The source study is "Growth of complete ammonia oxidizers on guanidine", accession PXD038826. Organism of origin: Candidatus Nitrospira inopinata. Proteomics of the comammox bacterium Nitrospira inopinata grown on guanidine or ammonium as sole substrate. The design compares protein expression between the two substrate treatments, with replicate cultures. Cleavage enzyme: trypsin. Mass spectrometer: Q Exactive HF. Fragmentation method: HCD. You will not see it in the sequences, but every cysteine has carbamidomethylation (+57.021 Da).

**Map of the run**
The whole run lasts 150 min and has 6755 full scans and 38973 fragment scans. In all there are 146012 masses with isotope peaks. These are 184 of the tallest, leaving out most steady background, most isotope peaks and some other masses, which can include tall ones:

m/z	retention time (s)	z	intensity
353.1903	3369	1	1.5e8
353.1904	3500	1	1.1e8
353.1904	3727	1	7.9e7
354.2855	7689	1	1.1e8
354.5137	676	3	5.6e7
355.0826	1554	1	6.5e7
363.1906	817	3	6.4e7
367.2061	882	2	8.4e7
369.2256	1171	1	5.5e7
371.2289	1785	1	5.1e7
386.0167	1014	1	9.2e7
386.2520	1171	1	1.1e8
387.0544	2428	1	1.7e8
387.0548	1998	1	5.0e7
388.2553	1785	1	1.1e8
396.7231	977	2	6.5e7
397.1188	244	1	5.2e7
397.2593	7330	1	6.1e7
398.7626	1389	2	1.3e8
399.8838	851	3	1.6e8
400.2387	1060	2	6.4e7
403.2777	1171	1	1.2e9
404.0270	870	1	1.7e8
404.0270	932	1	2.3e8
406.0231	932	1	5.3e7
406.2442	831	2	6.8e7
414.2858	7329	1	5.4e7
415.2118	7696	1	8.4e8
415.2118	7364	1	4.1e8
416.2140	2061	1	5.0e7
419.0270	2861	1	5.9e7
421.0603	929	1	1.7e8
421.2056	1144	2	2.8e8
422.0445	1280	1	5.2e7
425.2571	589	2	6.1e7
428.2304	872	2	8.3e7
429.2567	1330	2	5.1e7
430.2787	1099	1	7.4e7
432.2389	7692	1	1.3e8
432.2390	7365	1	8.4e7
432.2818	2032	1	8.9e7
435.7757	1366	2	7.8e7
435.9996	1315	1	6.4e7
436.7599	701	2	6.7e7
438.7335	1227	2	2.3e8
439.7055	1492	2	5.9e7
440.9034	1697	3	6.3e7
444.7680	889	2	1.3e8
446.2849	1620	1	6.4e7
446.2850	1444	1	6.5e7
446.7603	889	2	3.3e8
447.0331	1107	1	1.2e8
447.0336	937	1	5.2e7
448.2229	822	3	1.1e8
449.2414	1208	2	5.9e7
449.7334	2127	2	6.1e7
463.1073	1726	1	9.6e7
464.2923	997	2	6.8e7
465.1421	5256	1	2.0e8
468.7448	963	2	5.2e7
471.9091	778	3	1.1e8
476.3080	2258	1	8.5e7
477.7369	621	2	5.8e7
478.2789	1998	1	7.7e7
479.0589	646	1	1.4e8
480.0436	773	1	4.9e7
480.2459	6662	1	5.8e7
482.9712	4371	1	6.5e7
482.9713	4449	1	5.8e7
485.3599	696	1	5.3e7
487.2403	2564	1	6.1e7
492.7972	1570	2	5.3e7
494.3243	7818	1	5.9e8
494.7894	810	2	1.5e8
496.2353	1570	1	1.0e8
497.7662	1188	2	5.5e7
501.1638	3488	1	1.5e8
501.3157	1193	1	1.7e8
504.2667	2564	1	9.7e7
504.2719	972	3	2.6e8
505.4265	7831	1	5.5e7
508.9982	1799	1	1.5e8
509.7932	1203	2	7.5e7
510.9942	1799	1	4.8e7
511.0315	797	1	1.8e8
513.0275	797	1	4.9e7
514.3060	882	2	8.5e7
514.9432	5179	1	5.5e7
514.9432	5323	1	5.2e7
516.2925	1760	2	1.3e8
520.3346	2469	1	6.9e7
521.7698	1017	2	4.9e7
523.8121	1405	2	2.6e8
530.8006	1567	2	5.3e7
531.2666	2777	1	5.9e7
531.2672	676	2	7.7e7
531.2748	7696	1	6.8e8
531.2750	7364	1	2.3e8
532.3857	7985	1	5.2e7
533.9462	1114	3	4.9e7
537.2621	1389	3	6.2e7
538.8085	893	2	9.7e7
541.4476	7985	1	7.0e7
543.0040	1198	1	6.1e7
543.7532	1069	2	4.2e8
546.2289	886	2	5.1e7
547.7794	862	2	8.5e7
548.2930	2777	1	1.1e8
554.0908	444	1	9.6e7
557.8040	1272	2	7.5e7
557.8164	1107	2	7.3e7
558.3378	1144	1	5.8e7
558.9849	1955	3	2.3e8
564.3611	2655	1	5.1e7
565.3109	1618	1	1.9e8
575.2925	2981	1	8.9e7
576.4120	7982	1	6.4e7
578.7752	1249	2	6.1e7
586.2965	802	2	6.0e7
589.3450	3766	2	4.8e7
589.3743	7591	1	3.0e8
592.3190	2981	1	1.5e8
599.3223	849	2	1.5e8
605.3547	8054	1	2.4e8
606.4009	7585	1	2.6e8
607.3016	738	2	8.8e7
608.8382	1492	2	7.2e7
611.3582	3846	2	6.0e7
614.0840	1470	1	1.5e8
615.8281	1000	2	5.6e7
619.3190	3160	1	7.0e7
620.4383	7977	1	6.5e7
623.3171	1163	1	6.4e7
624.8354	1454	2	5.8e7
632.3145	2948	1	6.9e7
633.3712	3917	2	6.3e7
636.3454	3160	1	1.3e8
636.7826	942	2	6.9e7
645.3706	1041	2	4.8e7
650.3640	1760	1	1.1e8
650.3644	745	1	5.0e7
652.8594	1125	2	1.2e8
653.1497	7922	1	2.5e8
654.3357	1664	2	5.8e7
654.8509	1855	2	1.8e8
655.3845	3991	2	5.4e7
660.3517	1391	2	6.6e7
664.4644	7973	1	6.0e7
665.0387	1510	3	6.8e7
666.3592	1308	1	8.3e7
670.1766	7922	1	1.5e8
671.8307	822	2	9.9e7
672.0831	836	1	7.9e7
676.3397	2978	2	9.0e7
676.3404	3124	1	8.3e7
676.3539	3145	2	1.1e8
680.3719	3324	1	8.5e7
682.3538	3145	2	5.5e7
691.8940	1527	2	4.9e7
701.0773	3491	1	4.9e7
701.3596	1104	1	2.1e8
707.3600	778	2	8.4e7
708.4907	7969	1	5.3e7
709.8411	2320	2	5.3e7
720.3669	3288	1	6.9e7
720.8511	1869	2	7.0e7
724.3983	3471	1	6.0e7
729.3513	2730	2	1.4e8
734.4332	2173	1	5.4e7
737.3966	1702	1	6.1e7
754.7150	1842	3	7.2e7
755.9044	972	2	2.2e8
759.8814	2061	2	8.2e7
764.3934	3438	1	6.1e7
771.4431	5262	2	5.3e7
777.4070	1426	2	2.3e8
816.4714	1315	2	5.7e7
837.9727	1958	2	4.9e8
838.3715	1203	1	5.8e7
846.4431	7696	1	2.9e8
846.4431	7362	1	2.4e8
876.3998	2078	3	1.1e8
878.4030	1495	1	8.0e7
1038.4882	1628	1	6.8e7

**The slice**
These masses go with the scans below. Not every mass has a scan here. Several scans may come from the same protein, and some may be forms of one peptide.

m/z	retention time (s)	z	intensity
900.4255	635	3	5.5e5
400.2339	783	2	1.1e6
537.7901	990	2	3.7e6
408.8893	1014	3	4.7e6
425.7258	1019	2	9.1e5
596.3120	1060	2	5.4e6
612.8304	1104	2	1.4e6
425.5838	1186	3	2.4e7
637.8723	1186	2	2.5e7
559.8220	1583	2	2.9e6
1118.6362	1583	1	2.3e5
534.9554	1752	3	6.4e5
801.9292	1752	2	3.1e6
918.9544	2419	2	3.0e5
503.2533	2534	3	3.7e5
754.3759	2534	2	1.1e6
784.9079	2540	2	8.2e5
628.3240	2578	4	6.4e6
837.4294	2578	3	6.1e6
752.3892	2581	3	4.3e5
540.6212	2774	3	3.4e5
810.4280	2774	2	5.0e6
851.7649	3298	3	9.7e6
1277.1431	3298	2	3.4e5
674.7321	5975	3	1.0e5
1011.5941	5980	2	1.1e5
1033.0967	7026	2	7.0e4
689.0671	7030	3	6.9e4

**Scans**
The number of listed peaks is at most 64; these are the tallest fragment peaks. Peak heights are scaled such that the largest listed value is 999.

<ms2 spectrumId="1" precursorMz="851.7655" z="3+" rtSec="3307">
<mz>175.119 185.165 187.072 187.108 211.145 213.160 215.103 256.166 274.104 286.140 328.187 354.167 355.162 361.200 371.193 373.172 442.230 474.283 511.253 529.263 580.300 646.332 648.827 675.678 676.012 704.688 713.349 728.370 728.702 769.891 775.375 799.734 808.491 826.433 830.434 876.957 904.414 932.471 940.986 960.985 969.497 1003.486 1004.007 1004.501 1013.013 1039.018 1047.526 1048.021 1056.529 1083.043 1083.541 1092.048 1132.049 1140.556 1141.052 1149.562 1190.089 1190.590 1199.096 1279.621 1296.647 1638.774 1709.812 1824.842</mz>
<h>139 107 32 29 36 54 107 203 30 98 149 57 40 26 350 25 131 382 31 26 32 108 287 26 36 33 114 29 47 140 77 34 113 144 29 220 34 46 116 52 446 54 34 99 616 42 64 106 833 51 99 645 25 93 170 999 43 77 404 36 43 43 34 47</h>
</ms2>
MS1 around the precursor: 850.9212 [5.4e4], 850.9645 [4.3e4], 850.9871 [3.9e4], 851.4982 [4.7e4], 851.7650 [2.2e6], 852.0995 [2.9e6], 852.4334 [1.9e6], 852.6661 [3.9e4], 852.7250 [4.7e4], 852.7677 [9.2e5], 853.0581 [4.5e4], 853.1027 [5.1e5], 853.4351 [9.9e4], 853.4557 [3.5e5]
Plausible peptides:
1. [+43.0058]-IVDASSGQTLLEHRVEEGDIWR: 90%
From: Isocitrate dehydrogenase [NADP] (idh, A0A0S4KL79, Candidatus Nitrospira)
Marked peaks: y1 (175.119); internal DA (187.072); internal VD-CO (187.108); internal VD (215.103); b2 (256.166); internal DAS (274.104); internal VDA (286.140); y2 (361.200); b3 (371.193); internal VDAS (373.172); b4 (442.230); y3 (474.283); b5-H2O (511.253); b5 (529.263); y9^2+ (580.300); y5 (646.332); y10^2+ (648.827); y11^2+ (713.349); y19^3+ (728.370); y19^3+ isotope (728.702); y12^2+ (769.891); y6 (775.375); y21^3+ (799.734); y13^2+ (826.433); y14^2+ (876.957); y7 (904.414); y15-NH3^2+ (932.471); y15^2+ (940.986); y16-NH3^2+ (960.985); y16^2+ (969.497); y8 (1003.486); y17-H2O^2+ (1004.007); y17-NH3^2+ (1004.501); y17^2+ (1013.013); y18-H2O^2+ (1047.526); y18-NH3^2+ (1048.021); y18^2+ (1056.529); y19-H2O^2+ (1083.043); y19-NH3^2+ (1083.541); y19^2+ (1092.048); y20-H2O^2+ (1140.556); y20-NH3^2+ (1141.052); y20^2+ (1149.562); b21^2+ (1190.089); y21-NH3^2+ (1190.590); y21^2+ (1199.096); y10-NH3 (1279.621); y10 (1296.647)

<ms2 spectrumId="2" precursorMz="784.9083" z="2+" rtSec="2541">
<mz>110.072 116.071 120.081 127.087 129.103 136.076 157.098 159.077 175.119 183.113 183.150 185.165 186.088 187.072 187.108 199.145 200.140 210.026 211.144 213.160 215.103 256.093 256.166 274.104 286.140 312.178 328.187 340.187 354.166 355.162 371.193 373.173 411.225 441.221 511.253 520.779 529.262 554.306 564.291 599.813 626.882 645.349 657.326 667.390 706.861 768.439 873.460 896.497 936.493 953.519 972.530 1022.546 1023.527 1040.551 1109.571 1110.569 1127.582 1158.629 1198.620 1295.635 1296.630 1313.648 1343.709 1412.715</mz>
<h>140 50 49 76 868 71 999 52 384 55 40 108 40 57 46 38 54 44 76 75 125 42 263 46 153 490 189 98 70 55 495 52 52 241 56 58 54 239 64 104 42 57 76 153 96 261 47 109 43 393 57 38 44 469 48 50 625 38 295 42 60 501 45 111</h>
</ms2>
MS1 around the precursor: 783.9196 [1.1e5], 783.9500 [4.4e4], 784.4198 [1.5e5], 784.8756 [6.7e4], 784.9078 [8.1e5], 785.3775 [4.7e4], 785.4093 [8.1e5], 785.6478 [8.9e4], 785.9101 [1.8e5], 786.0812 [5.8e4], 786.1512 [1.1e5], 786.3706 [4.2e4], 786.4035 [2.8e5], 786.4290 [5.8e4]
Compared with scan 1, the neutral mass is about 984.47 Da lighter. Recurring here: scan 1's b2, b3, b5 and y1. Moved by the same mass, divided by the ion's charge: that scan's y10 to 312.178 (y2 here), y17^2+ to 520.779 (y9^2+ here), y18^2+ to 564.291 (y10^2+ here), y19^2+ to 599.813 (y11^2+ here), y20^2+ to 657.326 (y12^2+ here).
Plausible peptides:
1. [+43.0058]-IVDASSGQTLLEHR: 80%
From: Isocitrate dehydrogenase [NADP] (idh, A0A0S4KL79, Candidatus Nitrospira), if the peptide is right
Marked peaks: Imm-H (110.072); a1 (129.103); b1 (157.098); internal AS (159.077); y1 (175.119); internal GQ (186.088); internal DA (187.072); internal VD-CO (187.108); internal VD (215.103); internal DAS-H2O (256.093); b2 (256.166); internal DAS (274.104); internal VDA (286.140); y2 (312.178); b3 (371.193); internal VDAS (373.173); y3 (441.221); b5-H2O (511.253); y9^2+ (520.779); b5 (529.262); y4 (554.306); y10^2+ (564.291); y11^2+ (599.813); y12^2+ (657.326); y5 (667.390); y13^2+ (706.861); y6 (768.439); y7 (896.497); y8-NH3 (936.493); y8 (953.519); y9-H2O (1022.546); y9-NH3 (1023.527); y9 (1040.551); y10-H2O (1109.571); y10-H2O isotope (1110.569); y10 (1127.582); y11 (1198.620); y12-H2O (1295.635); y12-NH3 (1296.630); y12 (1313.648); y13 (1412.715)

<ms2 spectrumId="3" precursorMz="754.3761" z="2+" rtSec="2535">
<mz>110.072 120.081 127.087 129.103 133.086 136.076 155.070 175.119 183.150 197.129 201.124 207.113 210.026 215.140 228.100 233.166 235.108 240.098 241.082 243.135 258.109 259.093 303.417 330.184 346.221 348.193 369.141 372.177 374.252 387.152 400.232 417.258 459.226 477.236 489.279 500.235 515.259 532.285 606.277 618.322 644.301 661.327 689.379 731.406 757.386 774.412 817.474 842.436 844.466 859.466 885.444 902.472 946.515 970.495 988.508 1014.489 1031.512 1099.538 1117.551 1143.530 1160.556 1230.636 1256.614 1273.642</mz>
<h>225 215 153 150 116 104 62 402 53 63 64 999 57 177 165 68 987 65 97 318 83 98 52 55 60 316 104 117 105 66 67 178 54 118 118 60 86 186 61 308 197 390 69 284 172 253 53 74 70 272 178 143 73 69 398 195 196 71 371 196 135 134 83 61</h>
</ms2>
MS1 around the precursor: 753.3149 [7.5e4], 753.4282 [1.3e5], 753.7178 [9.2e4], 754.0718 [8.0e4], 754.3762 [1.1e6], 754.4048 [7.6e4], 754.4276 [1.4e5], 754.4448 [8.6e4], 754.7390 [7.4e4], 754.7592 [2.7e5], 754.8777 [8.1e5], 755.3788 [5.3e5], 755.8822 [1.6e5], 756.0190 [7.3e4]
Plausible peptides:
1. SFLEEQIEDAK[+43.0058]R: 90%
From: Isocitrate dehydrogenase [NADP] (idh, A0A0S4KL79, Candidatus Nitrospira)
Marked peaks: Imm-F (120.081); y1 (175.119); a2 (207.113); internal LE-CO (215.140); b2 (235.108); internal EQ-H2O (240.098); internal EE-H2O (241.082); internal LE (243.135); internal EQ (258.109); internal EE (259.093); b3-H2O (330.184); y2 (346.221); b3 (348.193); internal EEQ-H2O (369.141); internal LEE (372.177); internal EEQ (387.152); y3-NH3 (400.232); y3 (417.258); b4-H2O (459.226); b4 (477.236); internal LEEQ (500.235); y4-NH3 (515.259); y4 (532.285); b5 (606.277); y5-NH3 (644.301); y5 (661.327); y6-NH3 (757.386); y6 (774.412); y7-NH3 (885.444); y7 (902.472); y8-NH3 (1014.489); y8 (1031.512); y9-NH3 (1143.530); y9 (1160.556); y10-NH3 (1256.614); y10 (1273.642)

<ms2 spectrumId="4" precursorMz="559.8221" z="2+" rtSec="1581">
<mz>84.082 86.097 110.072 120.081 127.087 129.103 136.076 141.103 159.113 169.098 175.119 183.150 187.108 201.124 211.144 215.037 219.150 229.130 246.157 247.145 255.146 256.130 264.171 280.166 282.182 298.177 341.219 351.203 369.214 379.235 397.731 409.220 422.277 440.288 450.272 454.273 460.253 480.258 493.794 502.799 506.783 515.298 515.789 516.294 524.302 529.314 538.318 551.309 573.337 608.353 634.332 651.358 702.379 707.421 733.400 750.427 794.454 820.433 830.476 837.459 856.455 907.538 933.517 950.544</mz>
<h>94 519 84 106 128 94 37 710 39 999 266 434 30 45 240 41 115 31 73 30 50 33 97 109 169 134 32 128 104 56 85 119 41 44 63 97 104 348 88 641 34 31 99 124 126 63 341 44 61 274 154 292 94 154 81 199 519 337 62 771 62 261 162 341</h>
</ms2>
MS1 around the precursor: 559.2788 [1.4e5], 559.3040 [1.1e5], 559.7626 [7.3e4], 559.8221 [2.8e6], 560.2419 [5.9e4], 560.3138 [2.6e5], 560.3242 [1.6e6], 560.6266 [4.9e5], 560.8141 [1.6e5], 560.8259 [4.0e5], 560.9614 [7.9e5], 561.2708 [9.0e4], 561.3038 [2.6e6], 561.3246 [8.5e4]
Plausible peptides:
1. APLSVK[+43.0058]AYAR: 90%
From: Isocitrate dehydrogenase [NADP] (idh, A0A0S4KL79, Candidatus Nitrospira)
Marked peaks: Imm-L/I (86.097); Imm-Y (136.076); a2 (141.103); internal SV-CO (159.113); b2 (169.098); y1 (175.119); internal PL-CO (183.150); internal SV (187.108); internal LS (201.124); internal PL (211.144); y2-NH3 (229.130); y2 (246.157); b3-H2O (264.171); internal PLS-H2O (280.166); b3 (282.182); internal PLS (298.177); a4 (341.219); b4-H2O (351.203); b4 (369.214); y3 (409.220); b5-H2O (450.272); y4 (480.258); y9-H2O^2+ (515.298); y9-NH3^2+ (515.789); y9-NH3^2+ isotope (516.294); y9^2+ (524.302); p-NH3^2+ (551.309); y5-NH3 (634.332); y5 (651.358); y6-NH3 (733.400); y6 (750.427); y7-NH3 (820.433); y7 (837.459); b8-NH3 (856.455); y8-NH3 (933.517); y8 (950.544)

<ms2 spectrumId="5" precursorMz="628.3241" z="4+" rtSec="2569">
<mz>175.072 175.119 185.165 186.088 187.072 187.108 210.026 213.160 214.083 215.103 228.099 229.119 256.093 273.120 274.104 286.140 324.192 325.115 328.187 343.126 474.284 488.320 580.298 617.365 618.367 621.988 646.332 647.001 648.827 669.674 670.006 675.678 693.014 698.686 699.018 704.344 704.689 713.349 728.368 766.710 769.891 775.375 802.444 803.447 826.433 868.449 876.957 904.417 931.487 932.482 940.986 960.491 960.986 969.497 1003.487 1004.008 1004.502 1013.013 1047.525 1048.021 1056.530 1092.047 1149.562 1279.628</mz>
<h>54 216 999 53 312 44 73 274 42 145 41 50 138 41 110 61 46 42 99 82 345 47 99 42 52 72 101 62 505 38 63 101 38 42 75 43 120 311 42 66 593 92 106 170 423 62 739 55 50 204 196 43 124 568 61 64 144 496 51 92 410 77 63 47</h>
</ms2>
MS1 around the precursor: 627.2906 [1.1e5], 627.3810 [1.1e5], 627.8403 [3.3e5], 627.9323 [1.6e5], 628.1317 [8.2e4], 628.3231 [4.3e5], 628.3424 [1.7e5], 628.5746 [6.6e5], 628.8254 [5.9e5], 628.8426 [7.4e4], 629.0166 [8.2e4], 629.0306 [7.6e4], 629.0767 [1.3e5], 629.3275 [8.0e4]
Against scan 1, this peptide measures about 43.01 Da lighter. Shared peaks include that scan's y14^2+, y15^2+, y16^2+, y17^2+, y18^2+, y19^2+, y19^3+ and y20^2+. Shifted by that mass: that scan's b2 to 213.160, b3 to 328.187.
Plausible peptides:
1. IVDASSGQTLLEHRVEEGDIWR: 99%
From: Isocitrate dehydrogenase [NADP] (idh, A0A0S4KL79, Candidatus Nitrospira)
Marked peaks: internal SS (175.072); y1 (175.119); a2 (185.165); internal GQ (186.088); internal DA (187.072); internal VD-CO (187.108); b2 (213.160); internal VD (215.103); internal VE (229.119); internal DAS-H2O (256.093); internal SGQ (273.120); internal DAS (274.104); internal VDA (286.140); b3 (328.187); y3 (474.284); y9^2+ (580.298); y5 (646.332); y10^2+ (648.827); y17^3+ (675.678); y11-H2O^2+ (704.344); y18^3+ (704.689); y11^2+ (713.349); y19^3+ (728.368); y20^3+ (766.710); y12^2+ (769.891); y6 (775.375); y13^2+ (826.433); b16^2+ (868.449); y14^2+ (876.957); y7 (904.417); y15^2+ (940.986); y16-H2O^2+ (960.491); y16-NH3^2+ (960.986); y16^2+ (969.497); y8 (1003.487); y17-H2O^2+ (1004.008); y17-NH3^2+ (1004.502); y17^2+ (1013.013); y18-H2O^2+ (1047.525); y18-NH3^2+ (1048.021); y18^2+ (1056.530); y19^2+ (1092.047); y20^2+ (1149.562); y10-NH3 (1279.628)

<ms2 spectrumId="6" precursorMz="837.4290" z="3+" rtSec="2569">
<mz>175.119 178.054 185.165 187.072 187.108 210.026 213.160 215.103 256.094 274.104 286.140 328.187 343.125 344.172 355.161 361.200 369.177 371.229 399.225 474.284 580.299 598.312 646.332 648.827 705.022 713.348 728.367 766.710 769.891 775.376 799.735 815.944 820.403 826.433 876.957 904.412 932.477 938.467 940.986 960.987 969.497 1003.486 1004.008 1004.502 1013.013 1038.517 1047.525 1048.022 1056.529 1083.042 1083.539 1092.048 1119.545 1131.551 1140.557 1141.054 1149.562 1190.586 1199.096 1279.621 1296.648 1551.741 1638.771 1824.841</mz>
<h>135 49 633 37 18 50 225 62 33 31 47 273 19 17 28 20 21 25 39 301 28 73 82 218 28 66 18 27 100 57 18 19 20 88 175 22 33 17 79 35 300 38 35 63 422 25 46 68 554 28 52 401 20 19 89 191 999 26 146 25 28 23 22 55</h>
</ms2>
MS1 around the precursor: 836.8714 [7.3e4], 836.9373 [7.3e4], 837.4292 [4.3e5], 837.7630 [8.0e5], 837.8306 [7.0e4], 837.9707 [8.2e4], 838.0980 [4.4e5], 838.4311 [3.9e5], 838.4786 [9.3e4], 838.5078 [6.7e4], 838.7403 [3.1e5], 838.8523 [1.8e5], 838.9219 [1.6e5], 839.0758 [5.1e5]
The same neutral mass as scan 5, in a different charge state and at about the same time. The peaks in common include that scan's y15^2+, y16^2+, y17^2+, y18^2+, y19^2+, y19^3+, y20^2+ and y20^3+.
Plausible peptides:
1. IVDASSGQTLLEHRVEEGDIWR: 99%
From: Isocitrate dehydrogenase [NADP] (idh, A0A0S4KL79, Candidatus Nitrospira)
Marked peaks: y1 (175.119); a2 (185.165); internal DA (187.072); internal VD-CO (187.108); b2 (213.160); internal VD (215.103); internal DAS-H2O (256.094); internal DAS (274.104); internal VDA (286.140); b3 (328.187); y2-NH3 (344.172); y2 (361.200); a4 (371.229); b4 (399.225); y3 (474.284); y9^2+ (580.299); y5 (646.332); y10^2+ (648.827); y11^2+ (713.348); y19^3+ (728.367); y20^3+ (766.710); y12^2+ (769.891); y6 (775.376); y21^3+ (799.735); y13^2+ (826.433); y14^2+ (876.957); y7 (904.412); y15-NH3^2+ (932.477); y15^2+ (940.986); y16-NH3^2+ (960.987); y16^2+ (969.497); y8 (1003.486); y17-H2O^2+ (1004.008); y17-NH3^2+ (1004.502); y17^2+ (1013.013); y18-H2O^2+ (1047.525); y18-NH3^2+ (1048.022); y18^2+ (1056.529); y19-H2O^2+ (1083.042); y19-NH3^2+ (1083.539); y19^2+ (1092.048); y20-H2O^2+ (1140.557); y20-NH3^2+ (1141.054); y20^2+ (1149.562); y21-NH3^2+ (1190.586); y21^2+ (1199.096); y10-NH3 (1279.621); y10 (1296.648)

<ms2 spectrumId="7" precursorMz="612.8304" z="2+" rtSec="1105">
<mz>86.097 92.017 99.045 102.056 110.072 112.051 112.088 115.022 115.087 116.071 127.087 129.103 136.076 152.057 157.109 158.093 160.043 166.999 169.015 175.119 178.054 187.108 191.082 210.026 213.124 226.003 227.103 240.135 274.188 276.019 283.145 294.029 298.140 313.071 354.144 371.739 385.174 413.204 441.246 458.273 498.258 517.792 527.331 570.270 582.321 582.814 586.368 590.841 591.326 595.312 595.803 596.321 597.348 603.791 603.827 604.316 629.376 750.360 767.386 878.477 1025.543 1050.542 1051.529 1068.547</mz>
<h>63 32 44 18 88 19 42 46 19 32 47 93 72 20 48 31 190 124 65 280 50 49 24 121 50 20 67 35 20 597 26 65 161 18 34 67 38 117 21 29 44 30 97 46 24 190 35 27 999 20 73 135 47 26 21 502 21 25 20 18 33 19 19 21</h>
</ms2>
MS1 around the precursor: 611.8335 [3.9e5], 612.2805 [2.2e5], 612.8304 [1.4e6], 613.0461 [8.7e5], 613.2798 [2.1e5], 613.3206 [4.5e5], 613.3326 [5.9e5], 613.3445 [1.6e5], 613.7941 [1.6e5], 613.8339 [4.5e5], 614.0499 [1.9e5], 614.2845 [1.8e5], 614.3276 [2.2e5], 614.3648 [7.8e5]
Plausible peptides:
1. RFYEK[+43.0058]PSVR: 50%
2. [+43.0058]-RFYEKPSVR: 5%
Same sequence; the site is what is uncertain.
From: Small ribosomal subunit protein bS21 (rpsU, A0A0S4KTV7, Candidatus Nitrospira), if the peptide is right
Marked peaks, taking the likeliest candidate: Imm-E (102.056); Imm-R-NH3 (112.088); Imm-Y (136.076); y1-H2O (157.109); y1-NH3 (158.093); y1 (175.119); y2 (274.188); y4-NH3 (441.246); y4 (458.273); p-H2O^2+ (603.827); p-NH3^2+ (604.316); y5 (629.376); b5-NH3 (750.360); b5 (767.386); b8 (1050.542); y8-NH3 (1051.529); y8 (1068.547)

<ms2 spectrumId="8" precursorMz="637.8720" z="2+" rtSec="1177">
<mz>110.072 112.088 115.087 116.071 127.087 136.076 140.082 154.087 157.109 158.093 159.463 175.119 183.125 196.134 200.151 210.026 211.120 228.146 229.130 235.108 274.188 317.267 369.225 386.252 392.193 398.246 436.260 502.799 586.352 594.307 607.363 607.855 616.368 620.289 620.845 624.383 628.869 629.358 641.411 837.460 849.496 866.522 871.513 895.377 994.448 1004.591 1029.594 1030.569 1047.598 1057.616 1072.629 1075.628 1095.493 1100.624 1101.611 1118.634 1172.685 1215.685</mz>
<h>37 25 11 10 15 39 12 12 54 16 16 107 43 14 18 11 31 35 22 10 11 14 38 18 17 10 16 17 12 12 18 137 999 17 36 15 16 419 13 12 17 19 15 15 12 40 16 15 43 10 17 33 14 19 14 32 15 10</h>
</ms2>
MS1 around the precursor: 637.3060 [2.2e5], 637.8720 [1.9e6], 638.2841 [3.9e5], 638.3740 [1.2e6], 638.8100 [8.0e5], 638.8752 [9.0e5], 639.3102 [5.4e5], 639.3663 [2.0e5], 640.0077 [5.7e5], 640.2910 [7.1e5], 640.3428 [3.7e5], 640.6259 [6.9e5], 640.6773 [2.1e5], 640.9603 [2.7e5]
Plausible peptides:
1. RAPLSVK[+43.0058]AYAR: 90%
From: Isocitrate dehydrogenase [NADP] (idh, A0A0S4KL79, Candidatus Nitrospira)
Marked peaks: Imm-R-NH3 (112.088); Imm-Y (136.076); y1-H2O (157.109); y1-NH3 (158.093); y1 (175.119); a2 (200.151); b2-NH3 (211.120); b2 (228.146); y2-NH3 (229.130); y3-NH3 (392.193); b7^2+ (398.246); b6-NH3 (607.363); b6 (624.383); p-H2O^2+ (628.869); p-NH3^2+ (629.358); y7 (837.460); b8-NH3 (849.496); b8 (866.522); b9 (1029.594); y9-NH3 (1030.569); y9 (1047.598); a10 (1072.629); b10 (1100.624); y10-NH3 (1101.611); y10 (1118.634)

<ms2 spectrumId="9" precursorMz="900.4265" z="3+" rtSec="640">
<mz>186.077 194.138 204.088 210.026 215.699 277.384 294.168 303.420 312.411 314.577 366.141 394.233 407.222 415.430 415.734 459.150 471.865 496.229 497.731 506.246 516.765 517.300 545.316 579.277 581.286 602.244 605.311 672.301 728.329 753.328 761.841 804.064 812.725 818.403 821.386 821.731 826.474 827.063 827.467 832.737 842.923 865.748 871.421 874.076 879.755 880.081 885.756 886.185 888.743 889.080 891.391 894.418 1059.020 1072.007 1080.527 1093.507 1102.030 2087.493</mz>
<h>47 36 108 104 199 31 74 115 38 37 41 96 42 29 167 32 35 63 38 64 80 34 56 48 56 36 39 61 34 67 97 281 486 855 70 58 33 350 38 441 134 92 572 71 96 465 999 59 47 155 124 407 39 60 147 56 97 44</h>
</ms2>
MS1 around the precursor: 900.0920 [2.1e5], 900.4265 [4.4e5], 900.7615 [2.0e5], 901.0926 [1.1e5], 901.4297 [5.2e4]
Plausible peptides: unknown

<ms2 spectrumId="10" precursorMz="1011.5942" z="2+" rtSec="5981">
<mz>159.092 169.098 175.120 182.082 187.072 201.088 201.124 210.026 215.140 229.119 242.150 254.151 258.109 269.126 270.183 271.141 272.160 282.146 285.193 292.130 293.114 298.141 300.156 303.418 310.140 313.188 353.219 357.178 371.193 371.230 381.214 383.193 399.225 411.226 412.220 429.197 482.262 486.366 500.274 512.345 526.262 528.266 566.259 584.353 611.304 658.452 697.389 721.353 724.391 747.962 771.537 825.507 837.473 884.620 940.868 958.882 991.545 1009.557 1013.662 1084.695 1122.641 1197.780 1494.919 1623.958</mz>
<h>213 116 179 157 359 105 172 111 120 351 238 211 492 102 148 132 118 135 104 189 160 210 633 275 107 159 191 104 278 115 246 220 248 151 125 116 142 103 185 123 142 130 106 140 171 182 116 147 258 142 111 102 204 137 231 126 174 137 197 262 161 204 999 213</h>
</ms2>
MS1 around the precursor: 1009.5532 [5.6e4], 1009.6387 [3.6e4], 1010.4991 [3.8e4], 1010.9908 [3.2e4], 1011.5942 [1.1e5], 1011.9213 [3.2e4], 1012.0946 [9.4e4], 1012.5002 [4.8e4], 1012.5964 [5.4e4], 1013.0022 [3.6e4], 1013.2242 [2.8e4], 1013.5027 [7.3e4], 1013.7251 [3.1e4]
Plausible peptides:
1. EGIVEPAELAELITALLLK: 99%
From: Putative Thioredoxin (NITINOP_0520, A0A0S4KQN6, Candidatus Nitrospira)
Marked peaks: b2 (187.072); internal GIV (270.183); a3 (272.160); b3-H2O (282.146); internal EPA (298.141); b3 (300.156); a4 (371.230); b4-H2O (381.214); b4 (399.225); internal PAEL (411.226); internal PAELA (482.262); y4 (486.366); a5 (500.274); b5 (528.266); internal PAELAE (611.304); y6 (658.452); y14^2+ (747.962); y7 (771.537); y8 (884.620); y9 (1013.662); y10 (1084.695); y11 (1197.780); y14 (1494.919); y15 (1623.958)

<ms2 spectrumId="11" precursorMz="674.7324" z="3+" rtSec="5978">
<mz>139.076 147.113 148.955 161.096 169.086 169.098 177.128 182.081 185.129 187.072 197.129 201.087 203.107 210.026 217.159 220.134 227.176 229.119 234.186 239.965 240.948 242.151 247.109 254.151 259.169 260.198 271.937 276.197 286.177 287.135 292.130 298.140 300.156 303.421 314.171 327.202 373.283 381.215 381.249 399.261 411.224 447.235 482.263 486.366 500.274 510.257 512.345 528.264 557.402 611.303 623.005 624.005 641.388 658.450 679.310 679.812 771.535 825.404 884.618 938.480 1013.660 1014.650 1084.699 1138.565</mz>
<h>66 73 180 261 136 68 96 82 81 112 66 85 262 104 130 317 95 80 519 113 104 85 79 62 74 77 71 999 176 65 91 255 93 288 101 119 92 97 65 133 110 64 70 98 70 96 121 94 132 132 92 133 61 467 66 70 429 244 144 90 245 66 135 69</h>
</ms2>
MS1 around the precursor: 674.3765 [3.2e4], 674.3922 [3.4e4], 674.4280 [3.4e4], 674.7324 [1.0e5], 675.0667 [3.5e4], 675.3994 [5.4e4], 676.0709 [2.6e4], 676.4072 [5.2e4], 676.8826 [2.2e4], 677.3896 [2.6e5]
The same neutral mass as scan 10, in a different charge state and at about the same time. Shared peaks include that scan's b3, b5, y4, y6, y7, y8, y9 and y10.
Plausible peptides:
1. EGIVEPAELAELITALLLK: 99%
From: Putative Thioredoxin (NITINOP_0520, A0A0S4KQN6, Candidatus Nitrospira)
Marked peaks: y1 (147.113); b2 (187.072); y2 (260.198); internal ITA (286.177); internal EPA (298.140); b3 (300.156); internal AEL (314.171); y3 (373.283); b4-H2O (381.215); internal LITA (399.261); internal PAEL (411.224); internal PAELA (482.263); y4 (486.366); a5 (500.274); b5-H2O (510.257); b5 (528.264); y5 (557.402); internal PAELAE (611.303); y6 (658.450); y7 (771.535); b8 (825.404); y8 (884.618); b9 (938.480); y9 (1013.660); y10 (1084.699); b11 (1138.565)

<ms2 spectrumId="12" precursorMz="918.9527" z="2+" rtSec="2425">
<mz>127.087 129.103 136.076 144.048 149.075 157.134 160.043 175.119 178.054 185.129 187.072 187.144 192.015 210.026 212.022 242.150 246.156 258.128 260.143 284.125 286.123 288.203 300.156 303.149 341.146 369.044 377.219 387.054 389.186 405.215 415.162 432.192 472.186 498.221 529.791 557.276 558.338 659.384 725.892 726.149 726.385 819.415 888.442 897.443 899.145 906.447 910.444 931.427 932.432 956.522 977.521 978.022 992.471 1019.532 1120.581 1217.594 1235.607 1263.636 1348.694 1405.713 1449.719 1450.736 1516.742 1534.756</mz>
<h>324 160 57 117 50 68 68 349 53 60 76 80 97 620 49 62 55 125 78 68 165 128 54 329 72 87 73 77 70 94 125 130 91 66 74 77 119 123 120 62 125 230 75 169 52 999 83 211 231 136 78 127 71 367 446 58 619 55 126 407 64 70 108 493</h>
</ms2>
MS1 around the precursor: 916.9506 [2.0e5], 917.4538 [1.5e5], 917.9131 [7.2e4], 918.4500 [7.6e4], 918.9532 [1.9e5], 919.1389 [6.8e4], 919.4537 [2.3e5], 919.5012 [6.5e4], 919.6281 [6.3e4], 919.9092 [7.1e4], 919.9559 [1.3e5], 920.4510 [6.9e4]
Plausible peptides:
1. MK[+43.0058]EGLDTISCTGNVLR: 85%
From: Isocitrate dehydrogenase [NADP] (idh, A0A0S4KL79, Candidatus Nitrospira)
Marked peaks: y1 (175.119); internal EG (187.072); b2-NH3 (286.123); y2 (288.203); internal EGL (300.156); b2 (303.149); b3-NH3 (415.162); b3 (432.192); b4-NH3 (472.186); y5 (558.338); y6 (659.384); y7 (819.415); y8-H2O (888.442); y8 (906.447); p-NH3^2+ (910.444); y9 (1019.532); y10 (1120.581); y11-H2O (1217.594); y11 (1235.607); y12 (1348.694); y13 (1405.713); y14-H2O (1516.742); y14 (1534.756)

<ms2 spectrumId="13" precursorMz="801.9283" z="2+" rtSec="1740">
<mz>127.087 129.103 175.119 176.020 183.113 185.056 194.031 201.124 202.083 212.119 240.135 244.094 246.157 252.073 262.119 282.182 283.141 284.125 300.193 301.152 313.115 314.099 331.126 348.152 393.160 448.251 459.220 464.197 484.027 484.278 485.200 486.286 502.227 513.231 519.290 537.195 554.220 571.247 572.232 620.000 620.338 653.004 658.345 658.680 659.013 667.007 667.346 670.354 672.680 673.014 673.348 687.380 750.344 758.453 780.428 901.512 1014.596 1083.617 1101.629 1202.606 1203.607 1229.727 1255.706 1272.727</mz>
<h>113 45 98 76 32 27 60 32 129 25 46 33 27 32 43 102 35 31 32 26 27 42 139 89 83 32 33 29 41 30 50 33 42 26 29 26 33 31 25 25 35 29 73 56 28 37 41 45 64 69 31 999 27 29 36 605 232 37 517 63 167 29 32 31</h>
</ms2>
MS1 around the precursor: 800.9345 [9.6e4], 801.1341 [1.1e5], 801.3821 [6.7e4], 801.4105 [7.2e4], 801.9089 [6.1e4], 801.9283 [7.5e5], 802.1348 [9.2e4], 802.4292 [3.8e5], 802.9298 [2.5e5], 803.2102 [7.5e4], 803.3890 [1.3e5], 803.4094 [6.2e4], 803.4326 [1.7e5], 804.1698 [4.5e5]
Plausible peptides:
1. SNEK[+43.0058]SITIPAATTAR: 90%
From: Isocitrate dehydrogenase [NADP] (idh, A0A0S4KL79, Candidatus Nitrospira)
Marked peaks: y1 (175.119); internal SI-H2O (183.113); b2-NH3 (185.056); internal SI (201.124); b2 (202.083); internal PAA (240.135); internal NE (244.094); y2 (246.157); internal IPA (282.182); internal EK[+43.0058]-H2O (283.141); internal EK[+43.0058] (301.152); b3-H2O (313.115); b3-NH3 (314.099); b3 (331.126); y4 (448.251); b4-NH3 (485.200); b4 (502.227); y5 (519.290); b5-H2O (571.247); b5-NH3 (572.232); y7-NH3 (670.354); y7 (687.380); y9 (901.512); y10 (1014.596); y11-H2O (1083.617); y11 (1101.629); y12-NH3 (1255.706); y12 (1272.727)

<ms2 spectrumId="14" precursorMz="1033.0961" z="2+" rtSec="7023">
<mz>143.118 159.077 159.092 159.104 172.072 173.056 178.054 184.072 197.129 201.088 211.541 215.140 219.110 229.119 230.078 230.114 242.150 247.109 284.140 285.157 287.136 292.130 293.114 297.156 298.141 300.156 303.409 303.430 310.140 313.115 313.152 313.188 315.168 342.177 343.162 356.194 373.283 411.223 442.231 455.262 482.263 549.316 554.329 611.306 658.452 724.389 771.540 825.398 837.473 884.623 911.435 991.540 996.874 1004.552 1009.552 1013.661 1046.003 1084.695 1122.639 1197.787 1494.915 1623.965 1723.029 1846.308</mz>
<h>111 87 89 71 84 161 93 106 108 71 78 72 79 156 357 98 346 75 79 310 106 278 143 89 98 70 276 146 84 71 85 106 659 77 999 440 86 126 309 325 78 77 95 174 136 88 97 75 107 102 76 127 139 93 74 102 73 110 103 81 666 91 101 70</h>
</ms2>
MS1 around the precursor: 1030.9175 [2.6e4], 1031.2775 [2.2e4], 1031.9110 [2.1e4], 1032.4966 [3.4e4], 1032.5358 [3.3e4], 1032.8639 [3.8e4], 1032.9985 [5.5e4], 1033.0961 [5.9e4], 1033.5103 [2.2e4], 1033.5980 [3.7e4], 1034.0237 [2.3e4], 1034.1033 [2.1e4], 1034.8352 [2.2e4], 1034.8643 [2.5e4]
Compared with scan 11, the neutral mass is about 43.00 Da heavier. The peaks in common include that scan's y3, y6, y7, y8, y9 and y10. Shifted by that mass: that scan's b2 to 230.078, b3 to 343.162.
Plausible peptides:
1. [+43.0058]-EGIVEPAELAELITALLLK: 90%
From: Putative Thioredoxin (NITINOP_0520, A0A0S4KQN6, Candidatus Nitrospira)
Marked peaks: b1 (173.056); internal IT-H2O (197.129); internal AE (201.088); internal IT (215.140); internal VE (229.119); b2 (230.078); internal EPA (298.141); a3 (315.168); b3 (343.162); y3 (373.283); internal PAEL (411.223); b4 (442.231); internal PAELA (482.263); internal PAELAE (611.306); y6 (658.452); y7 (771.540); y8 (884.623); y9 (1013.661); y10 (1084.695); y11 (1197.787); y14 (1494.915); y15 (1623.965); y16 (1723.029)

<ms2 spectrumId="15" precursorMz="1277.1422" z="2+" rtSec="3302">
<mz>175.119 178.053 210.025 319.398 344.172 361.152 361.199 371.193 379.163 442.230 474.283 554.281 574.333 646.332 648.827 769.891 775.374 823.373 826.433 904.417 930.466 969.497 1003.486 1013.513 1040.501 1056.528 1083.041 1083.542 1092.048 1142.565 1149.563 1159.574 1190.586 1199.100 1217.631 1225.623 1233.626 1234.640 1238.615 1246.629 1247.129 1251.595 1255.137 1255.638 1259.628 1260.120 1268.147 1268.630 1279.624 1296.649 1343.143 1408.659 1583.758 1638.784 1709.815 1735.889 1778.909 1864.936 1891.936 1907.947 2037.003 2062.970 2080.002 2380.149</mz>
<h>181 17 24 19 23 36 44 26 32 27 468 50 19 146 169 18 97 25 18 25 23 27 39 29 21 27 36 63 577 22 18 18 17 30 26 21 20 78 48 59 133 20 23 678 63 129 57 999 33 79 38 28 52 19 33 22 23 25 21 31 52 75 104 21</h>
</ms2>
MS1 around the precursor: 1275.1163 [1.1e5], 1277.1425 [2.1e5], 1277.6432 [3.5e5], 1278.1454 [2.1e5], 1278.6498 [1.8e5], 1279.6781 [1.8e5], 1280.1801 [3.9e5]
The same neutral mass as scan 1, in a different charge state and at about the same time. The peaks in common include that scan's y10, y12^2+, y13^2+, y16^2+, y18^2+, y19^2+, y20^2+ and y21^2+.
Plausible peptides:
1. [+43.0058]-IVDASSGQTLLEHRVEEGDIWR: 70%
From: Isocitrate dehydrogenase [NADP] (idh, A0A0S4KL79, Candidatus Nitrospira), if the peptide is right
Marked peaks: y1 (175.119); y2-NH3 (344.172); y2 (361.199); b3 (371.193); b4 (442.230); y3 (474.283); y5 (646.332); y12^2+ (769.891); y6 (775.374); y13^2+ (826.433); y7 (904.417); y16^2+ (969.497); y8 (1003.486); b19^2+ (1040.501); y18^2+ (1056.528); y19-H2O^2+ (1083.041); y19-NH3^2+ (1083.542); y19^2+ (1092.048); y9-NH3 (1142.565); y20^2+ (1149.563); y21-NH3^2+ (1190.586); y21^2+ (1199.100); p-NH3^2+ (1268.630); y10-NH3 (1279.624); y10 (1296.649); y11-NH3 (1408.659); y14-NH3 (1735.889); b16 (1778.909); b17 (1907.947); b19-NH3 (2062.970); b19 (2080.002); y21-NH3 (2380.149)

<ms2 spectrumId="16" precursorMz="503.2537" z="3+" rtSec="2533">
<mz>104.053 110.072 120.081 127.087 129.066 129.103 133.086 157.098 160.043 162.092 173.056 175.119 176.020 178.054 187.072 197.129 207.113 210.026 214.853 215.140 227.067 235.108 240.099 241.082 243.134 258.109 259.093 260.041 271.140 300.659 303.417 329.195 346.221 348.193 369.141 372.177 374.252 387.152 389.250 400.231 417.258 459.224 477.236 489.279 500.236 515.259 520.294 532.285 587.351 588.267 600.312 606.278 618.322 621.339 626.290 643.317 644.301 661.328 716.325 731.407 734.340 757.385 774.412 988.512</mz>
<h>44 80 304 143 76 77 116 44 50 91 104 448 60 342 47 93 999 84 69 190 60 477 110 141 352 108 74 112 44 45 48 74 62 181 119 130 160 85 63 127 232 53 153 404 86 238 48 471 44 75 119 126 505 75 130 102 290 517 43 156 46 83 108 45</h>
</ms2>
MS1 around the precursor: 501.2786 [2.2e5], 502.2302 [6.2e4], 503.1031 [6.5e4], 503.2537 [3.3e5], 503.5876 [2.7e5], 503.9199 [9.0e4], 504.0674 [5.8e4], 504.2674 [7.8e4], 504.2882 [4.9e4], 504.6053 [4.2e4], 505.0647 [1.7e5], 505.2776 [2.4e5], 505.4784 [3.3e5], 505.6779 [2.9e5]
The same neutral mass as scan 3, in a different charge state and at about the same time. Recurring here: scan 3's b4, b5, y1, y2, y3, y4, y5 and y6.
Plausible peptides:
1. SFLEEQIEDAK[+43.0058]R: 90%
From: Isocitrate dehydrogenase [NADP] (idh, A0A0S4KL79, Candidatus Nitrospira)
Marked peaks: Imm-F (120.081); y1 (175.119); internal DA (187.072); a2 (207.113); internal LE-CO (215.140); b2 (235.108); internal EQ-H2O (240.099); internal EE-H2O (241.082); internal LE (243.134); internal EQ (258.109); internal EE (259.093); y2-NH3 (329.195); y2 (346.221); b3 (348.193); internal EEQ-H2O (369.141); internal LEE (372.177); internal EEQ (387.152); y3-NH3 (400.231); y3 (417.258); b4-H2O (459.224); b4 (477.236); internal LEEQ (500.236); y4-NH3 (515.259); y4 (532.285); b5-H2O (588.267); b5 (606.278); y5-H2O (643.317); y5-NH3 (644.301); y5 (661.328); b6-H2O (716.325); b6 (734.340); y6-NH3 (757.385); y6 (774.412)

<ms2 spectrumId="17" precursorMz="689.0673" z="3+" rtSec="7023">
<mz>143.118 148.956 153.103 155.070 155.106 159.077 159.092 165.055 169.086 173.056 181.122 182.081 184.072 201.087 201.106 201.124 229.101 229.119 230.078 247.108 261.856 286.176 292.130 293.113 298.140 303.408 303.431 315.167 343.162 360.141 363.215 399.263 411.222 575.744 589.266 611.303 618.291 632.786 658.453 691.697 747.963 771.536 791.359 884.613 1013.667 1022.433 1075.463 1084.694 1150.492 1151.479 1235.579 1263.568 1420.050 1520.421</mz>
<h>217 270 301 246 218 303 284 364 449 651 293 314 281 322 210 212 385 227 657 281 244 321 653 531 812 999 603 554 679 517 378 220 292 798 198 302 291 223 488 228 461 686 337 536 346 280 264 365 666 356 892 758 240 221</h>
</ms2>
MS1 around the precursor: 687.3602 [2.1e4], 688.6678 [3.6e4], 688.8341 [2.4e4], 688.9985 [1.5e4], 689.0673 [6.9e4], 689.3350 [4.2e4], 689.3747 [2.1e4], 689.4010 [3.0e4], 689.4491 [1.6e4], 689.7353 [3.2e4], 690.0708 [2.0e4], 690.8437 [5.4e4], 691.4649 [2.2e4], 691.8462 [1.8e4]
Same neutral mass as scan 14, in a different charge state and at about the same time. The peaks in common include that scan's b1, b2, b3, y6, y7, y8, y9 and y10.
Plausible peptides:
1. [+43.0058]-EGIVEPAELAELITALLLK: 90%
From: Putative Thioredoxin (NITINOP_0520, A0A0S4KQN6, Candidatus Nitrospira)
Marked peaks: b1 (173.056); b2 (230.078); internal ITA (286.176); internal EPA (298.140); a3 (315.167); b3 (343.162); internal LITA (399.263); internal PAEL (411.222); internal PAELAE (611.303); y6 (658.453); y14^2+ (747.963); y7 (771.536); y8 (884.613); y9 (1013.667); y10 (1084.694)

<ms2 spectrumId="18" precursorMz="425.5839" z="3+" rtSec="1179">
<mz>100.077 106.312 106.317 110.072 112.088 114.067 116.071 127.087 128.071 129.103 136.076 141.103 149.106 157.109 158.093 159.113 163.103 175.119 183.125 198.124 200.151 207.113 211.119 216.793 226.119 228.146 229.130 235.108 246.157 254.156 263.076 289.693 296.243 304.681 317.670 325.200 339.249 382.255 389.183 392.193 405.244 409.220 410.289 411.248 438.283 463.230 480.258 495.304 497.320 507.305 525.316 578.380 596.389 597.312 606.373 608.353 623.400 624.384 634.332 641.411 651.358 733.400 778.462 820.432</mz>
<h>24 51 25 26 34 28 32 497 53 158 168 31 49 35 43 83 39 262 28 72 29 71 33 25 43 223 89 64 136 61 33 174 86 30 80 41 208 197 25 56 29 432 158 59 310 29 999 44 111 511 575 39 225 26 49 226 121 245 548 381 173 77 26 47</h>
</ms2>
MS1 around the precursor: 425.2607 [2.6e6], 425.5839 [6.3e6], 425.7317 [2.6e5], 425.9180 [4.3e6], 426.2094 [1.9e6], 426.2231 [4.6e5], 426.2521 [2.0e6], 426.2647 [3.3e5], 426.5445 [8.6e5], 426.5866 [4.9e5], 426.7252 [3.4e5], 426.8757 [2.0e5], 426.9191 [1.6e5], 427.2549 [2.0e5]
Same neutral mass as scan 8, at another charge and at about the same time. Shared peaks include that scan's b2, b6 and y1.
Plausible peptides:
1. RAPLSVK[+43.0058]AYAR: 90%
From: Isocitrate dehydrogenase [NADP] (idh, A0A0S4KL79, Candidatus Nitrospira)
Marked peaks: Imm-R-NH3 (112.088); Imm-Y (136.076); y1-H2O (157.109); y1-NH3 (158.093); b3^2+ (163.103); y1 (175.119); a2 (200.151); internal AY-CO (207.113); b2-NH3 (211.119); b2 (228.146); y2-NH3 (229.130); internal AY (235.108); y2 (246.157); b5-H2O^2+ (254.156); y5-NH3^2+ (317.670); b3 (325.200); y3-NH3 (392.193); y3 (409.220); a4 (410.289); b4 (438.283); y4-NH3 (463.230); y4 (480.258); a5 (497.320); b5-H2O (507.305); b5 (525.316); a6 (596.389); b6-H2O (606.373); b6 (624.384); y5-NH3 (634.332); y5 (651.358); y6-NH3 (733.400); b7-NH3 (778.462); y7-NH3 (820.432)

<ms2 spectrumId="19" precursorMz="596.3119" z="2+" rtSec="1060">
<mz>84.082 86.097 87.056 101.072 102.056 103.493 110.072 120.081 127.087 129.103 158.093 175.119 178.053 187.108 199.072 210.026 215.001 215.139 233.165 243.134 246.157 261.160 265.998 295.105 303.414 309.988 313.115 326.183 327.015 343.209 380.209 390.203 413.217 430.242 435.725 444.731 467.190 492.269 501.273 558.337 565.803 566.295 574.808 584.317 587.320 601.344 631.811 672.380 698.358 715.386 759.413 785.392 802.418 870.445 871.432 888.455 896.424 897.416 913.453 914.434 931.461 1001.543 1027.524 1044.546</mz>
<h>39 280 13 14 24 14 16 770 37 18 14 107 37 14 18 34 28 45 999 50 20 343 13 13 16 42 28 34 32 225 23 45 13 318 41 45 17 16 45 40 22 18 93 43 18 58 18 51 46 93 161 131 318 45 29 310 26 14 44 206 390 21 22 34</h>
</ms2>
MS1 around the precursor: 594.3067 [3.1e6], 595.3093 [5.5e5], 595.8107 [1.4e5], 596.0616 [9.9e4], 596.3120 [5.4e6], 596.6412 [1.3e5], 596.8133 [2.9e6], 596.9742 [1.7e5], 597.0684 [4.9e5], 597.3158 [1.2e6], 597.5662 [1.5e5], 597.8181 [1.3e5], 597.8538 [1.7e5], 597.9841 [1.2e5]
Plausible peptides:
1. FLESNK[+43.0058]SPAR: 90%
From: Isocitrate dehydrogenase [NADP] (idh, A0A0S4KL79, Candidatus Nitrospira)
Marked peaks: Imm-L/I (86.097); Imm-N (87.056); Imm-E (102.056); Imm-F (120.081); y1-NH3 (158.093); y1 (175.119); internal LE-CO (215.139); a2 (233.165); internal LE (243.134); y2 (246.157); b2 (261.160); y3-NH3 (326.183); y3 (343.209); b3 (390.203); y4-NH3 (413.217); y4 (430.242); y5-NH3 (584.317); y5 (601.344); y6-NH3 (698.358); y6 (715.386); y7-NH3 (785.392); y7 (802.418); y8-H2O (913.453); y8-NH3 (914.434); y8 (931.461); y9-NH3 (1027.524); y9 (1044.546)

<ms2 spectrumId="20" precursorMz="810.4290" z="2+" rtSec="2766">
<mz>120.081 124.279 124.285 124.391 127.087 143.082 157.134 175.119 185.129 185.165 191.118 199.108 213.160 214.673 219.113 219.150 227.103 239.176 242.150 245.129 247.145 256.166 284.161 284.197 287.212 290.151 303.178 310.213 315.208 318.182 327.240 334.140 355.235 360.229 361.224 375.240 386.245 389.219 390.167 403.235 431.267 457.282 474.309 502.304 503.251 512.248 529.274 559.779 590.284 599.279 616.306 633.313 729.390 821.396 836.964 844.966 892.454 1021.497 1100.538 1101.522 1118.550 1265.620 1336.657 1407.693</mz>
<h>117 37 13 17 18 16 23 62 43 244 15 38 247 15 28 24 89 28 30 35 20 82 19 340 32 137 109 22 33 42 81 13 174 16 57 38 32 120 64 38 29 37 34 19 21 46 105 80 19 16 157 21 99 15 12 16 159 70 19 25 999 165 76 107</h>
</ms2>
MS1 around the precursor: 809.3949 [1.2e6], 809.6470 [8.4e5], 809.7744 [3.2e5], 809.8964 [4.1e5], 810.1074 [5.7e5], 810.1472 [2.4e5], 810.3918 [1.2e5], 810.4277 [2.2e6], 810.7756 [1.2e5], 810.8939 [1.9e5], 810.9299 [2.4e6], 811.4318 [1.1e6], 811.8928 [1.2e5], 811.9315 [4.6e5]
Plausible peptides:
1. VIAAFPEYLSPEQR: 99%
From: Isocitrate dehydrogenase [NADP] (idh, A0A0S4KL79, Candidatus Nitrospira)
Marked peaks: Imm-F (120.081); internal AA (143.082); internal IA-CO (157.134); y1 (175.119); internal IA (185.129); a2 (185.165); internal AF-CO (191.118); internal PE-CO (199.108); b2 (213.160); internal AF (219.113); internal PE (227.103); internal FP (245.129); internal IAA (256.166); b3 (284.197); internal AAF (290.151); y2 (303.178); a4 (327.240); b4 (355.235); internal PEY (390.167); internal IAAF (403.235); a5 (474.309); b5 (502.304); internal PEYL (503.251); y4-NH3 (512.248); y4 (529.274); y9^2+ (559.779); internal PEYLS (590.284); y5-NH3 (599.279); y5 (616.306); y10^2+ (633.313); y6 (729.390); y7 (892.454); y8 (1021.497); y9-H2O (1100.538); y9-NH3 (1101.522); y9 (1118.550); y10 (1265.620); y11 (1336.657); y12 (1407.693)

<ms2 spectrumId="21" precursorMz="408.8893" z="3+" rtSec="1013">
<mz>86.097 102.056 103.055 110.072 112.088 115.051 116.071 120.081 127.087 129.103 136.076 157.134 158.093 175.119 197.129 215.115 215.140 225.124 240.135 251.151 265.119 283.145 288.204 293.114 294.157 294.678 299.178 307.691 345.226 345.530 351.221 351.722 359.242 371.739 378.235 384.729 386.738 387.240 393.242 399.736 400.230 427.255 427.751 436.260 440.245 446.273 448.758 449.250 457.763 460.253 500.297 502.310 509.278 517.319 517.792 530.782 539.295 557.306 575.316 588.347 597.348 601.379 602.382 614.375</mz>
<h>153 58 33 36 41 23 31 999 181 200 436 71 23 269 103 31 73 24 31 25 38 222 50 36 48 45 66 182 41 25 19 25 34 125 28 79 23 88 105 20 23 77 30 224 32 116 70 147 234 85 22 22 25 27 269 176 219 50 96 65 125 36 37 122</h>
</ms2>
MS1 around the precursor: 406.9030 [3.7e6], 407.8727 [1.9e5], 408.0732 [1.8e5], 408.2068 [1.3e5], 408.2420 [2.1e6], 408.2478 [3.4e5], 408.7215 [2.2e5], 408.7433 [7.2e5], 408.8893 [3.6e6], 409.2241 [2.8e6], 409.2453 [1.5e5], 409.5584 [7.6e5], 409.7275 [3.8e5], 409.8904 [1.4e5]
Plausible peptides:
1. FYEK[+43.0058]PSVRR: 45%
2. [+43.0058]-FYEKPSVRR: 45%
Same sequence; the site is what is uncertain.
From: Small ribosomal subunit protein bS21 (rpsU, A0A0S4KTV7, Candidatus Nitrospira)
Marked peaks, taking the likeliest candidate: Imm-E (102.056); Imm-R-NH3 (112.088); Imm-F (120.081); Imm-Y (136.076); y1-NH3 (158.093); y1 (175.119); internal YE-CO (265.119); a2 (283.145); internal YE (293.114); y5-NH3^2+ (299.178); y5^2+ (307.691); y6-NH3^2+ (384.729); y6^2+ (393.242); y7-H2O^2+ (448.758); y7-NH3^2+ (449.250); y7^2+ (457.763); y4-NH3 (500.297); y4 (517.319); y8-NH3^2+ (530.782); y8^2+ (539.295); y5-NH3 (597.348); y5 (614.375)

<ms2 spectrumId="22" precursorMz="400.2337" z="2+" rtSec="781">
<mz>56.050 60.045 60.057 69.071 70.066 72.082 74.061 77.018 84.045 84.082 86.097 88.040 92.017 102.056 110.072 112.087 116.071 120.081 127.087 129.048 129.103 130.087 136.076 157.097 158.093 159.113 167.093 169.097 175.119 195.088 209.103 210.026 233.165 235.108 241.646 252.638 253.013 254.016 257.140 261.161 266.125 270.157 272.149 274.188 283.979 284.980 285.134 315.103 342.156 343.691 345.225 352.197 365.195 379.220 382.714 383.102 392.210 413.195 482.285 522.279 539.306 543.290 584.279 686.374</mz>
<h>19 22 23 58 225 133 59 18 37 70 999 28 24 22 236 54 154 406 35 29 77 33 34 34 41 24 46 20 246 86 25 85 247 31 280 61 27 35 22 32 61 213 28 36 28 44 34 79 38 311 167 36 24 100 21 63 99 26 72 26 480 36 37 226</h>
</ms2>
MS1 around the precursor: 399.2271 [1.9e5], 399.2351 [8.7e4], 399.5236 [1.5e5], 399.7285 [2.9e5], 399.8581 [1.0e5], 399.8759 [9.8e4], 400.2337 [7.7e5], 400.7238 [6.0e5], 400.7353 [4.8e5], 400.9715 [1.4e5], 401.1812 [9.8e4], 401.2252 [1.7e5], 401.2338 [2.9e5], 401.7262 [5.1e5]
Plausible peptides:
1. IFGHAVR: 99%
From: Isocitrate dehydrogenase [NADP] (idh, A0A0S4KL79, Candidatus Nitrospira)
Marked peaks: Imm-V (72.082); Imm-L/I (86.097); Imm-H (110.072); Imm-R-NH3 (112.087); Imm-F (120.081); y1-NH3 (158.093); internal GH-CO (167.093); y1 (175.119); internal GH (195.088); internal HA (209.103); a2 (233.165); y4^2+ (241.646); b2 (261.161); internal GHA (266.125); y5^2+ (270.157); y2 (274.188); internal FGH (342.156); y6^2+ (343.691); y3 (345.225); internal GHAV (365.195); internal FGHA (413.195); y4 (482.285); y5-NH3 (522.279); y5 (539.306); y6 (686.374)

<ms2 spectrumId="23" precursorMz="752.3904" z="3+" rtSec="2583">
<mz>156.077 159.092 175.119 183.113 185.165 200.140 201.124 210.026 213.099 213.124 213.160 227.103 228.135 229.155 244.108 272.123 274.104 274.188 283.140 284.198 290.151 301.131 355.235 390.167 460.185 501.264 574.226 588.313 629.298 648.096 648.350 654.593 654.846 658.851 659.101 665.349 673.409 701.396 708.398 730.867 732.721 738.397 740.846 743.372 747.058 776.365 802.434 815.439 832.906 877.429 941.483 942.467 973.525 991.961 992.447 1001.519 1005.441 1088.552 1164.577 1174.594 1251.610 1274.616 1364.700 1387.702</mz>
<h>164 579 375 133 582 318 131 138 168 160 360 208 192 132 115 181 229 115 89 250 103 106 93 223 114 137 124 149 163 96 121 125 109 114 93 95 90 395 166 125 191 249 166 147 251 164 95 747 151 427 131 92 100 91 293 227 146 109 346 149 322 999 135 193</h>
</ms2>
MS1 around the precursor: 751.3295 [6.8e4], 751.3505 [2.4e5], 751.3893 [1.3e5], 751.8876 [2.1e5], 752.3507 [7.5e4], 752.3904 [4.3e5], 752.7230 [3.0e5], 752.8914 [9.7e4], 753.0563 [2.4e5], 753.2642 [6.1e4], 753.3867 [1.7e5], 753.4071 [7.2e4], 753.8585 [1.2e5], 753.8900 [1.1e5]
Compared with scan 20, the neutral mass is about 635.31 Da heavier. Recurring here: scan 20's b2, b3 and b4. Shifted by that mass, divided by the ion's charge: scan 20's y4 to 1164.577 (y10 here), y5 to 1251.610 (y11 here), y6 to 1364.700 (y12 here), y9^2+ to 877.429 (y15^2+ here).
Plausible peptides:
1. VIAAFPEYLSPEQRQHDALA: 90%
From: Isocitrate dehydrogenase [NADP] (idh, A0A0S4KL79, Candidatus Nitrospira)
Marked peaks: a2 (185.165); b2 (213.160); b3 (284.198); b4 (355.235); y15^2+ (877.429); y10 (1164.577); y11 (1251.610); y12 (1364.700)

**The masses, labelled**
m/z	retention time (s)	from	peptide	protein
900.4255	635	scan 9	unassigned	-
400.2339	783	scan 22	IFGHAVR	idh
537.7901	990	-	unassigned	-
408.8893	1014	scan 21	FYEK[+43.0058]PSVRR (site uncertain)	rpsU
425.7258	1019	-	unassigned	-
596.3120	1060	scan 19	FLESNK[+43.0058]SPAR	idh
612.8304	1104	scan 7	RFYEK[+43.0058]PSVR (only a guess)	rpsU, if the peptide is right
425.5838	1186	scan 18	RAPLSVK[+43.0058]AYAR	idh
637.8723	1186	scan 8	RAPLSVK[+43.0058]AYAR	idh
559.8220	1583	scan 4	APLSVK[+43.0058]AYAR	idh
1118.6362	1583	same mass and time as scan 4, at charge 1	APLSVK[+43.0058]AYAR	idh
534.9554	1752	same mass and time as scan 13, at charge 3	SNEK[+43.0058]SITIPAATTAR	idh
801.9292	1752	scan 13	SNEK[+43.0058]SITIPAATTAR	idh
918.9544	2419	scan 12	MK[+43.0058]EGLDTISCTGNVLR	idh
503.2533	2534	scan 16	SFLEEQIEDAK[+43.0058]R	idh
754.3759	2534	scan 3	SFLEEQIEDAK[+43.0058]R	idh
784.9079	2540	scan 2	[+43.0058]-IVDASSGQTLLEHR (uncertain)	idh, if the peptide is right
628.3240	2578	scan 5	IVDASSGQTLLEHRVEEGDIWR	idh
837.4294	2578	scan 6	IVDASSGQTLLEHRVEEGDIWR	idh
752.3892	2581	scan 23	VIAAFPEYLSPEQRQHDALA	idh
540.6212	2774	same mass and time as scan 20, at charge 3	VIAAFPEYLSPEQR	idh
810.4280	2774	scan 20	VIAAFPEYLSPEQR	idh
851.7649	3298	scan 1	[+43.0058]-IVDASSGQTLLEHRVEEGDIWR	idh
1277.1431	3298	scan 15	[+43.0058]-IVDASSGQTLLEHRVEEGDIWR (uncertain)	idh, if the peptide is right
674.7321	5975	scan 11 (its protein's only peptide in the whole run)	EGIVEPAELAELITALLLK	Putative Thioredoxin (A0A0S4KQN6) (rests on one peptide)
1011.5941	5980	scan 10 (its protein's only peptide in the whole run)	EGIVEPAELAELITALLLK	Putative Thioredoxin (A0A0S4KQN6) (rests on one peptide)
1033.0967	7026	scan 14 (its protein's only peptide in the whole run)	[+43.0058]-EGIVEPAELAELITALLLK	Putative Thioredoxin (A0A0S4KQN6) (rests on one peptide)
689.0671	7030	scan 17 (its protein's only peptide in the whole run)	[+43.0058]-EGIVEPAELAELITALLLK	Putative Thioredoxin (A0A0S4KQN6) (rests on one peptide)

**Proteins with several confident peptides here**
- Scans 1, 3, 4, 5, 6, 8, 12, 13, 16, 18, 19, 20, 22 and 23: 10 peptides of Isocitrate dehydrogenase [NADP] (idh, A0A0S4KL79, Candidatus Nitrospira). These scans cover residues 49-68, 147-157, 184-198, 235-246, 267-273, 438-459, 534-549 and 642-651 of its 743 residues. Scans 2 and 15 may belong here too.